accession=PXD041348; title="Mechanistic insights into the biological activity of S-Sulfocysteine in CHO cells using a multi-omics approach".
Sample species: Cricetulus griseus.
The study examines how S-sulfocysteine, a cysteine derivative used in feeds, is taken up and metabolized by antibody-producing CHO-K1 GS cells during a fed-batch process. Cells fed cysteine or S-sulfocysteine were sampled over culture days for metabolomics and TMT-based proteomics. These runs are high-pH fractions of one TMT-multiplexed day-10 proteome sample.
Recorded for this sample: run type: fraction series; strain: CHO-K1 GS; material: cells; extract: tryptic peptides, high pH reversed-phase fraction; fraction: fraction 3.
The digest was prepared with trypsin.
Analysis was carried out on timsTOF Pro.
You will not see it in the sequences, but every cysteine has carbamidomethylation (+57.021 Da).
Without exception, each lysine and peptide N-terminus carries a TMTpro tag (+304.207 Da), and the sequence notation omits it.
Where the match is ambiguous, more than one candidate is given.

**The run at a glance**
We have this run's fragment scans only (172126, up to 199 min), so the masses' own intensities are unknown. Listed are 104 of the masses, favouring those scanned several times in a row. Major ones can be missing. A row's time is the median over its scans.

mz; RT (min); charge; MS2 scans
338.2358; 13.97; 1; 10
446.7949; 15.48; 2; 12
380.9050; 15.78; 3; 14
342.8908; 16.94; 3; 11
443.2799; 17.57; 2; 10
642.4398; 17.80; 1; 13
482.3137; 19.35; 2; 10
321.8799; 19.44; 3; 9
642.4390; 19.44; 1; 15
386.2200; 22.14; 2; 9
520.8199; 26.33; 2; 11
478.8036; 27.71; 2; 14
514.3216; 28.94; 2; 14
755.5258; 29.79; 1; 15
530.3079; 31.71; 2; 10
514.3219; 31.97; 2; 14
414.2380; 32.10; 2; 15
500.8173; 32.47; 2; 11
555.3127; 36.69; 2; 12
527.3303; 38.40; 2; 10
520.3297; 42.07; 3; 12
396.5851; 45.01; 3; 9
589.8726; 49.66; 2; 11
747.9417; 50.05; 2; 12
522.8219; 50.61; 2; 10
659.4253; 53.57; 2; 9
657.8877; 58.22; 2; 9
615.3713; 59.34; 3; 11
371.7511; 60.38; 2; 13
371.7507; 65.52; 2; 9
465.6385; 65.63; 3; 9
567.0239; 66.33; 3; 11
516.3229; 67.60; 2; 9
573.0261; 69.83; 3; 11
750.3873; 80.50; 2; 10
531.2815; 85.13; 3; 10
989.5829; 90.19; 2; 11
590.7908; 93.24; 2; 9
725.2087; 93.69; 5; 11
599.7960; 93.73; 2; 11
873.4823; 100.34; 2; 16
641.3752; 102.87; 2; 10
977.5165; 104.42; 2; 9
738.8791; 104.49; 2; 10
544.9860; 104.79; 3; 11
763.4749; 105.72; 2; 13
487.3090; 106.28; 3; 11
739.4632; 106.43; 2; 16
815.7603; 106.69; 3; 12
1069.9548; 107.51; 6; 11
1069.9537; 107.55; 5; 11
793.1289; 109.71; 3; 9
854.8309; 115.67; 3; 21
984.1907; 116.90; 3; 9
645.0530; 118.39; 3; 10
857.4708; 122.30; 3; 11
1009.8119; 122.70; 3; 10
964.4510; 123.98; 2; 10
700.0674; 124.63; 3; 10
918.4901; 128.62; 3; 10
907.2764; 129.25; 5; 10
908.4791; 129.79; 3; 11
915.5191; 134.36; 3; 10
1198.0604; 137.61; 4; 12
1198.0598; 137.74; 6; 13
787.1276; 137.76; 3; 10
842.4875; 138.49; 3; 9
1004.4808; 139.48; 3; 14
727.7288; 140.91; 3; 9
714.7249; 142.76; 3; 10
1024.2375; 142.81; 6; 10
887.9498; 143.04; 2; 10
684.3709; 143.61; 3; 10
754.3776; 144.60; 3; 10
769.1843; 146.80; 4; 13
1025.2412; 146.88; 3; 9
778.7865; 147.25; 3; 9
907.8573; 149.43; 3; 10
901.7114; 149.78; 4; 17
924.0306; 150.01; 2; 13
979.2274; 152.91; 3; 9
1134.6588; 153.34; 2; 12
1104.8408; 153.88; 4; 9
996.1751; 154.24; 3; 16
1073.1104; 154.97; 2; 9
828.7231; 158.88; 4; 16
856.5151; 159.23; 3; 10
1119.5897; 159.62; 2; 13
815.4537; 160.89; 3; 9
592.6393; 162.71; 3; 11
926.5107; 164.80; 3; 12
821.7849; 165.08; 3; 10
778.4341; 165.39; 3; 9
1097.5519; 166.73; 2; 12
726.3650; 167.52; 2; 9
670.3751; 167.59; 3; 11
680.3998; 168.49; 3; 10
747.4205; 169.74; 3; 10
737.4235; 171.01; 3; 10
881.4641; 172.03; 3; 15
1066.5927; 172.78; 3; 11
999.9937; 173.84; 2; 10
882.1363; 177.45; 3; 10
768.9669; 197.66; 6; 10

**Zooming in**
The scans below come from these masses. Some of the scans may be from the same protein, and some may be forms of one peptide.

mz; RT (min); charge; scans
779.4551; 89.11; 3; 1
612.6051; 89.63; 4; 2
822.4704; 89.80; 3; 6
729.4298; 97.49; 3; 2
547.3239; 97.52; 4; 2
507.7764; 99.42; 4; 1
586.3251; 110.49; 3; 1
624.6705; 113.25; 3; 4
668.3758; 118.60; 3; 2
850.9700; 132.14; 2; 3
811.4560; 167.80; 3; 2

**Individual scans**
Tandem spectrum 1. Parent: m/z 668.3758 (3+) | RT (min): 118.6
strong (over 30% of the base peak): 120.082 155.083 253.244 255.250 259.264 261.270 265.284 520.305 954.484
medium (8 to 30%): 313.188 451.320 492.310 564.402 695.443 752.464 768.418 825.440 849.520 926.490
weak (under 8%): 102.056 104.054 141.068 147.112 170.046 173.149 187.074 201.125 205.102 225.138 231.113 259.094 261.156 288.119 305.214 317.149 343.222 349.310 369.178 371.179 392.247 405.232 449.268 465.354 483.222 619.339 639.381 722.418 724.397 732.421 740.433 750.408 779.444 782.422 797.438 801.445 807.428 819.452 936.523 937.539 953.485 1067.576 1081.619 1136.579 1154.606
Leading candidate: SGAFTGEISPGMIK
Conf.: 0.99
Not ruled out: none found
Source protein: Triosephosphate isomerase (A0A8C2N272)
Assignments: [(451.320, "y1"), (564.402, "y2"), (695.443, "y3"), (752.464, "y4"), (849.520, "y5"), (392.247, "b1"), (449.268, "b2"), (520.305, "b3"), (768.418, "b5"), (825.440, "b6"), (954.484, "b7"), (1067.576, "b8"), (1154.606, "b9"), (797.438, "y13-18^2"), (750.408, "b5-18"), (807.428, "b6-18"), (1136.579, "b9-18"), (492.310, "a3"), (926.490, "a7"), (288.119, "internal-TGE"), (102.056, "imm E"), (104.054, "imm M"), (120.082, "imm F"), (305.214, "whole tag")]

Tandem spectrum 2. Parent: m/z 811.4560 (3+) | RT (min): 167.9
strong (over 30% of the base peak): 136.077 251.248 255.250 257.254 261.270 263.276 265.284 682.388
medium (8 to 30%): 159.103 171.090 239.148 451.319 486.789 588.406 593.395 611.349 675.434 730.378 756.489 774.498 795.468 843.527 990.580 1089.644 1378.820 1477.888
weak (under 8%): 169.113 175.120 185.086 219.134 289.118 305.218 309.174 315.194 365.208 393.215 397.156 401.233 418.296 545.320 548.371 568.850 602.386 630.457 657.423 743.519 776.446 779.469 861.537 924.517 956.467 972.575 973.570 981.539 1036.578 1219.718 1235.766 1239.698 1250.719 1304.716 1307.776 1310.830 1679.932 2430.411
Leading candidate: VAHALSEGLGVIACIGEK
Conf.: 0.55
Not ruled out: MGEPQGSRRILVTGGSGLVGR picked at isotope +1 - 0.15
Source protein: Triosephosphate isomerase (A0A8C2N272), if the peptide is right
Assignments, taking the likeliest candidate: [(451.319, "y1"), (981.539, "y6"), (1250.719, "y9"), (682.388, "y10^2"), (1239.698, "b10"), (611.349, "b10-18^2")]
Apparently also in the isolation window: IGLSVSEVISGYEIACK [z=3] - b3 588.406, b4 675.434, b5 774.498, y4 795.468, b6 861.537, y5 924.517, b7 990.580, b8 1089.644

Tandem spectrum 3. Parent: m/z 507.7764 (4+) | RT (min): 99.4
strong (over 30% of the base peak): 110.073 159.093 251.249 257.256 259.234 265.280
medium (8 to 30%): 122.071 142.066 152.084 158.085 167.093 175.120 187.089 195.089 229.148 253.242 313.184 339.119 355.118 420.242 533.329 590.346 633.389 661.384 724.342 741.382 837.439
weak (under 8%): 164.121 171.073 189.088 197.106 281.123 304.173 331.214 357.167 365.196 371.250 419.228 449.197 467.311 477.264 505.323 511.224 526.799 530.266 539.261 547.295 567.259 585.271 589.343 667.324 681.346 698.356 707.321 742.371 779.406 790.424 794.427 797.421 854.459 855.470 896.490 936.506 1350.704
Leading candidate: DLGAEWVVLGHSERR
Conf.: 0.99
Not ruled out: none found
Source protein: Triosephosphate isomerase (A0A8C2N272)
Assignments: [(175.120, "y1"), (331.214, "y2"), (547.295, "y4"), (741.382, "y6"), (854.459, "y7"), (477.264, "y8^2"), (526.799, "y9^2"), (420.242, "b1"), (533.329, "b2"), (590.346, "b3"), (661.384, "b4"), (790.424, "b5"), (530.266, "y4-17"), (667.324, "y5-17"), (724.342, "y6-17"), (837.439, "y7-17"), (419.228, "y7-17^2"), (936.506, "y8-17"), (1350.704, "y11-17"), (505.323, "a2"), (633.389, "a4"), (110.073, "imm H"), (159.093, "imm W")]

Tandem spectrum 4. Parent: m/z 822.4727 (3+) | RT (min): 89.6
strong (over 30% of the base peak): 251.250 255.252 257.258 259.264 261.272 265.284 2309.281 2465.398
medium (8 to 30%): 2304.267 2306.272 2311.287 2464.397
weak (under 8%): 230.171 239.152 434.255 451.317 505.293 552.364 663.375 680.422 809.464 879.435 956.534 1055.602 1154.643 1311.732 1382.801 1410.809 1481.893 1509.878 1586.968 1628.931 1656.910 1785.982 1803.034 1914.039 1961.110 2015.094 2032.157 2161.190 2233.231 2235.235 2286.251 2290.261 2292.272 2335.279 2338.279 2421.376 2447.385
Leading candidate: EAGTTDKVVFEQTK
Conf.: 0.90
Not ruled out: none found
Source protein: Triosephosphate isomerase (A0A8C2N272)
Assignments: [(451.317, "y1"), (552.364, "y2"), (680.422, "y3"), (809.464, "y4"), (956.534, "y5"), (1055.602, "y6"), (1586.968, "y8"), (1803.034, "y10"), (1961.110, "y12"), (2032.157, "y13"), (434.255, "b1"), (505.293, "b2"), (879.435, "b6"), (1311.732, "b7"), (1410.809, "b8"), (1509.878, "b9"), (1785.982, "b11"), (1914.039, "b12"), (2015.094, "b13"), (1382.801, "a8"), (2465.398, "precursor")]

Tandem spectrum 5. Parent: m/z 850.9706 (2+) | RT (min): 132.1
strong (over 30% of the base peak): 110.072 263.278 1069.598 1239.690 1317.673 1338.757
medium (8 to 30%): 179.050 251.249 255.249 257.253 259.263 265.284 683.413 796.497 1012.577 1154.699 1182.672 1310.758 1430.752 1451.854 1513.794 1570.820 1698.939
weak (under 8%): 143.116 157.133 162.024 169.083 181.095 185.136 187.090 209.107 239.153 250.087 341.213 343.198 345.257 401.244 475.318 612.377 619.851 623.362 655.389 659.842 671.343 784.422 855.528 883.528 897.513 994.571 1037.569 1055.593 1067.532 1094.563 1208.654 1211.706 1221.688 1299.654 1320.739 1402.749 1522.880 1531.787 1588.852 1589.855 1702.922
Leading candidate: VAHALSEGLGVIAC
Conf.: 0.99
Not ruled out: none found
Source protein: Triosephosphate isomerase (A0A8C2N272)
Assignments: [(179.050, "y1"), (250.087, "y2"), (475.318, "b2"), (612.377, "b3"), (683.413, "b4"), (796.497, "b5"), (883.528, "b6"), (1012.577, "b7"), (1069.598, "b8"), (1182.672, "b9"), (1239.690, "b10"), (1338.757, "b11"), (1451.854, "b12"), (1522.880, "b13"), (994.571, "b7-18"), (1221.688, "b10-18"), (1320.739, "b11-18"), (855.528, "a6"), (1211.706, "a10"), (110.072, "imm H")]

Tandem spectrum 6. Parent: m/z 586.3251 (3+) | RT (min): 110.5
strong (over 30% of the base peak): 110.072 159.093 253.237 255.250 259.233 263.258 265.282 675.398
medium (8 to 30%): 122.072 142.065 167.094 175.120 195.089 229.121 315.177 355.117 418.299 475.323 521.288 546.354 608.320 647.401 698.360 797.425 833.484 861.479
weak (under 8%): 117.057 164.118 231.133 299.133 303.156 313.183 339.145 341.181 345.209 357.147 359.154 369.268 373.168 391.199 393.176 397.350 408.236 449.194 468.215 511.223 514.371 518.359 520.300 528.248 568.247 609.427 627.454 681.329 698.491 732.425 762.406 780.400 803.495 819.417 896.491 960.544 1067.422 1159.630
Leading candidate: LGAEWVVLGHSER
Conf.: 0.99
Not ruled out: none found
Source protein: Triosephosphate isomerase (A0A8C2N272)
Assignments: [(175.120, "y1"), (391.199, "y3"), (528.248, "y4"), (698.360, "y6"), (797.425, "y7"), (896.491, "y8"), (418.299, "b1"), (475.323, "b2"), (546.354, "b3"), (675.398, "b4"), (861.479, "b5"), (960.544, "b6"), (511.223, "y4-17"), (568.247, "y5-17"), (681.329, "y6-17"), (780.400, "y7-17"), (518.359, "a3"), (647.401, "a4"), (833.484, "a5"), (110.072, "imm H"), (159.093, "imm W")]

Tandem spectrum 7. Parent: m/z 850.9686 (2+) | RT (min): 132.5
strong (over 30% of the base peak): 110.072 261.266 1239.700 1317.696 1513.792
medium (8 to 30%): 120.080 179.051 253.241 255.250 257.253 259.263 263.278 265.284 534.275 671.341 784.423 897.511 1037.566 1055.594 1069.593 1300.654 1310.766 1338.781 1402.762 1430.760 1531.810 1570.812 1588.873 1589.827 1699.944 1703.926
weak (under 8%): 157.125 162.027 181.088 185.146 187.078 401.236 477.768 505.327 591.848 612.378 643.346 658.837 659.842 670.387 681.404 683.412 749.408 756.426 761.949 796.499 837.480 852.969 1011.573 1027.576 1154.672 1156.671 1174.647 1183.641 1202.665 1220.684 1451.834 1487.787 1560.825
Same precursor as scan 5 and at about the same time. Shared peaks include scan 5's b3, b4, b5, b8, b10, b11, b12 and y1.
Leading candidate: VAHALSEGLGVIAC
Conf.: 0.99
Not ruled out: none found
Source protein: Triosephosphate isomerase (A0A8C2N272)
Assignments: [(179.051, "y1"), (612.378, "b3"), (683.412, "b4"), (796.499, "b5"), (1069.593, "b8"), (591.848, "b9^2"), (1239.700, "b10"), (1338.781, "b11"), (1451.834, "b12"), (761.949, "b13^2"), (1310.766, "a11"), (110.072, "imm H")]

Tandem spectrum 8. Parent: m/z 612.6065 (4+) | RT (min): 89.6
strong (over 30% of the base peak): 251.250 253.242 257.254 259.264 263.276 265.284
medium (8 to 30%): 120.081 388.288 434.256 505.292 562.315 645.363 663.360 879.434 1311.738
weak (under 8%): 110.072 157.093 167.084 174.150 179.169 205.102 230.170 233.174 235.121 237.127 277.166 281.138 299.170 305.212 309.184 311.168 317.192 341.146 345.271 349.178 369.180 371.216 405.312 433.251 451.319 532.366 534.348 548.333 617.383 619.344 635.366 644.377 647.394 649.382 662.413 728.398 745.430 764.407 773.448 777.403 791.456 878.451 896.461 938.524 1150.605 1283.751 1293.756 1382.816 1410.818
Relative to scan 4, this peptide measures about 18.00 Da lighter. Shared peaks include that scan's b1, b2, b6, b7 and y1. Shifted by that mass: that scan's y3 to 662.413, y4 to 791.456, y5 to 938.524.
Leading candidate: EAGTTDKVVFEQT[Dehydrated]K
Conf.: 0.80
Not ruled out: EAGTTDKVVFE[Dehydrated]QTK - 0.10
Source protein: Triosephosphate isomerase (A0A8C2N272)
Assignments, taking the likeliest candidate: [(451.319, "y1"), (662.413, "y3"), (791.456, "y4"), (938.524, "y5"), (434.256, "b1"), (505.292, "b2"), (562.315, "b3"), (663.360, "b4"), (764.407, "b5"), (879.434, "b6"), (1311.738, "b7"), (773.448, "y4-18"), (635.366, "a4"), (120.081, "imm F"), (305.212, "whole tag")]

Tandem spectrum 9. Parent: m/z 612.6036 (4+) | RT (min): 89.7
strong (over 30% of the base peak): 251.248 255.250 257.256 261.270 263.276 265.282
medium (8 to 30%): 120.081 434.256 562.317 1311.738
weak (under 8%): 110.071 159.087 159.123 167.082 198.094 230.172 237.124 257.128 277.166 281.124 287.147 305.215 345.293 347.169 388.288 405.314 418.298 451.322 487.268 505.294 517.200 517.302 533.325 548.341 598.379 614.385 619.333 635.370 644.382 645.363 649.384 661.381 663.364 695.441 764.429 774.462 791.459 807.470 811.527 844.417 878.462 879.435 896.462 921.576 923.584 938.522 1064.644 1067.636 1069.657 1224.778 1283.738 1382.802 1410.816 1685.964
Leading candidate: EAGTTDKVVFEQT[Dehydrated]K
Conf.: 0.30
Not ruled out: EAGTTDKVVFE[Dehydrated]QTK - 0.10
Source protein: Triosephosphate isomerase (A0A8C2N272), if the peptide is right
Assignments, taking the likeliest candidate: [(451.322, "y1"), (791.459, "y4"), (938.522, "y5"), (434.256, "b1"), (505.294, "b2"), (562.317, "b3"), (663.364, "b4"), (879.435, "b6"), (1311.738, "b7"), (1410.816, "b8"), (645.363, "b4-18"), (635.370, "a4"), (1283.738, "a7"), (120.081, "imm F"), (305.215, "whole tag")]

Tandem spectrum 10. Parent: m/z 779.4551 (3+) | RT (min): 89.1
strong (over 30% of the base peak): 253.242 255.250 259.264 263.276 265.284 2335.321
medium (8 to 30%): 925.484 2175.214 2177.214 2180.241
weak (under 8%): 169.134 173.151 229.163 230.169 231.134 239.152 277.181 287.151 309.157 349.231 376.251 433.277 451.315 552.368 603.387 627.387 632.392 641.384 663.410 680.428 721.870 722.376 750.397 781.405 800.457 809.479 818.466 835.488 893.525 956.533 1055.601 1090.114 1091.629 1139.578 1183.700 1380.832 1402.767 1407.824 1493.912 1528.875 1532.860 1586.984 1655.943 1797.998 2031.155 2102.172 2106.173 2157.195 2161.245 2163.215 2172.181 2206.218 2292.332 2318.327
Compared with scan 4, the neutral mass is about 129.05 Da lighter. Recurring here: scan 4's y1, y2, y3, y4, y5, y6 and y8. Shifted by that mass: that scan's b6 to 750.397 (b5 here), b9 to 1380.832 (b8 here).
Leading candidate: AGTTDKVVFEQTK
Conf.: 0.90
Not ruled out: none found
Source protein: Triosephosphate isomerase (A0A8C2N272)
Assignments: [(451.315, "y1"), (552.368, "y2"), (680.428, "y3"), (809.479, "y4"), (956.533, "y5"), (1055.601, "y6"), (1586.984, "y8"), (376.251, "b1"), (433.277, "b2"), (750.397, "b5"), (641.384, "b7^2"), (1380.832, "b8"), (663.410, "y3-17"), (893.525, "y10-17^2"), (632.392, "b7-18^2")]

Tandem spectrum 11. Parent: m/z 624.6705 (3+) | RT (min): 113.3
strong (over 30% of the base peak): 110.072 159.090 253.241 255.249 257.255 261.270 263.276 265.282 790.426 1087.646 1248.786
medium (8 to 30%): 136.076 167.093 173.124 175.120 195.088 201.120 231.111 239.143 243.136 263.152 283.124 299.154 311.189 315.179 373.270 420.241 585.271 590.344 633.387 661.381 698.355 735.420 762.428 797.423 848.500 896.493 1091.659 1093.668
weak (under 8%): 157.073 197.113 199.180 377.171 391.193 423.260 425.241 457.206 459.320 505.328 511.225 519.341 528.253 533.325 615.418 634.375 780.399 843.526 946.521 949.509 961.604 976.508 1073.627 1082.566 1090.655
Compared with scan 6, the neutral mass is about 115.04 Da heavier. The peaks in common include scan 6's y1, y3, y4, y6, y7 and y8. Shifted by that mass: scan 6's b1 to 533.325 (b2 here), b3 to 661.381 (b4 here), b4 to 790.426 (b5 here), b5 to 976.508 (b6 here).
Leading candidate: DLGAEWVVLGHSER
Conf.: 0.99
Not ruled out: none found
Source protein: Triosephosphate isomerase (A0A8C2N272)
Assignments: [(175.120, "y1"), (391.193, "y3"), (528.253, "y4"), (585.271, "y5"), (698.355, "y6"), (797.423, "y7"), (896.493, "y8"), (1082.566, "y9"), (420.241, "b1"), (533.325, "b2"), (590.344, "b3"), (661.381, "b4"), (790.426, "b5"), (976.508, "b6"), (511.225, "y4-17"), (780.399, "y7-17"), (505.328, "a2"), (633.387, "a4"), (762.428, "a5"), (110.072, "imm H"), (159.090, "imm W")]

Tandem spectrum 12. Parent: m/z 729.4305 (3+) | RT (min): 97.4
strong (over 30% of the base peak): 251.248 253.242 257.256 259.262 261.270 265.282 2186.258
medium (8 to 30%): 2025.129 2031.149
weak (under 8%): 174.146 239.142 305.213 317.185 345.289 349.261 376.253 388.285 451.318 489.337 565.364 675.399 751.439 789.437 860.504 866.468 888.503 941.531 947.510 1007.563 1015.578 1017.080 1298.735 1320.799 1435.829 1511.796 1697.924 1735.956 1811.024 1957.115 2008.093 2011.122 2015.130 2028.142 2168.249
Leading candidate: AIADNVKDWNK
Conf.: 0.90
Not ruled out: none found
Source protein: Triosephosphate isomerase (A0A8C2N272)
Assignments: [(451.318, "y1"), (565.364, "y2"), (751.439, "y3"), (866.468, "y4"), (1697.924, "y9"), (1811.024, "y10"), (376.253, "b1"), (489.337, "b2"), (675.399, "b4"), (789.437, "b5"), (888.503, "b6"), (1320.799, "b7"), (1435.829, "b8"), (1735.956, "b10"), (2186.258, "precursor"), (305.213, "whole tag")]

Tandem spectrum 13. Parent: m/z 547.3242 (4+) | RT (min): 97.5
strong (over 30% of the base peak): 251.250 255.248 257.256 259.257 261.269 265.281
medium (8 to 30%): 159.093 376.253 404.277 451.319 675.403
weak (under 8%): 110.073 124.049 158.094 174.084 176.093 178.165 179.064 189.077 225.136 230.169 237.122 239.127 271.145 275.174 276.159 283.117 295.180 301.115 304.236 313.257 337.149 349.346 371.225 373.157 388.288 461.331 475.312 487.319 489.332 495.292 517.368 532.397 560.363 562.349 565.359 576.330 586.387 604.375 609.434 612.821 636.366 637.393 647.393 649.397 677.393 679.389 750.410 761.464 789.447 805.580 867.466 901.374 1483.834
Same neutral mass as scan 12, in a different charge state and at about the same time. Recurring here: scan 12's b1, b2, b4, b5, y1 and y2.
Leading candidate: AIADNVKDWNK
Conf.: 0.90
Not ruled out: none found
Source protein: Triosephosphate isomerase (A0A8C2N272)
Assignments: [(451.319, "y1"), (565.359, "y2"), (376.253, "b1"), (489.332, "b2"), (560.363, "b3"), (675.403, "b4"), (789.447, "b5"), (159.093, "imm W")]

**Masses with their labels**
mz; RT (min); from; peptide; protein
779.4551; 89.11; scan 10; AGTTDKVVFEQTK; Triosephosphate isomerase (A0A8C2N272)
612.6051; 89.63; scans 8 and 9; EAGTTDKVVFEQT[Dehydrated]K (site uncertain); Triosephosphate isomerase (A0A8C2N272)
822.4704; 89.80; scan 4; EAGTTDKVVFEQTK; Triosephosphate isomerase (A0A8C2N272)
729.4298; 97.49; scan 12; AIADNVKDWNK; Triosephosphate isomerase (A0A8C2N272)
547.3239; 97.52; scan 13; AIADNVKDWNK; Triosephosphate isomerase (A0A8C2N272)
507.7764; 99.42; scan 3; DLGAEWVVLGHSERR; Triosephosphate isomerase (A0A8C2N272)
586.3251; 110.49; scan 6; LGAEWVVLGHSER; Triosephosphate isomerase (A0A8C2N272)
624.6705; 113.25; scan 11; DLGAEWVVLGHSER; Triosephosphate isomerase (A0A8C2N272)
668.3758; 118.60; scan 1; SGAFTGEISPGMIK; Triosephosphate isomerase (A0A8C2N272)
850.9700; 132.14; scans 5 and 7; VAHALSEGLGVIAC; Triosephosphate isomerase (A0A8C2N272)
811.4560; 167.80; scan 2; VAHALSEGLGVIACIGEK (uncertain); Triosephosphate isomerase (A0A8C2N272), if the peptide is right

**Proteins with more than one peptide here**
- Scans 1, 3, 4, 5, 6, 7, 8, 10, 11, 12 and 13: 8 peptides of Triosephosphate isomerase (A0A8C2N272). These scans cover residues 109-137, 151-164 and 173-197 of its 286 residues. Scans 2 and 9 may belong here too.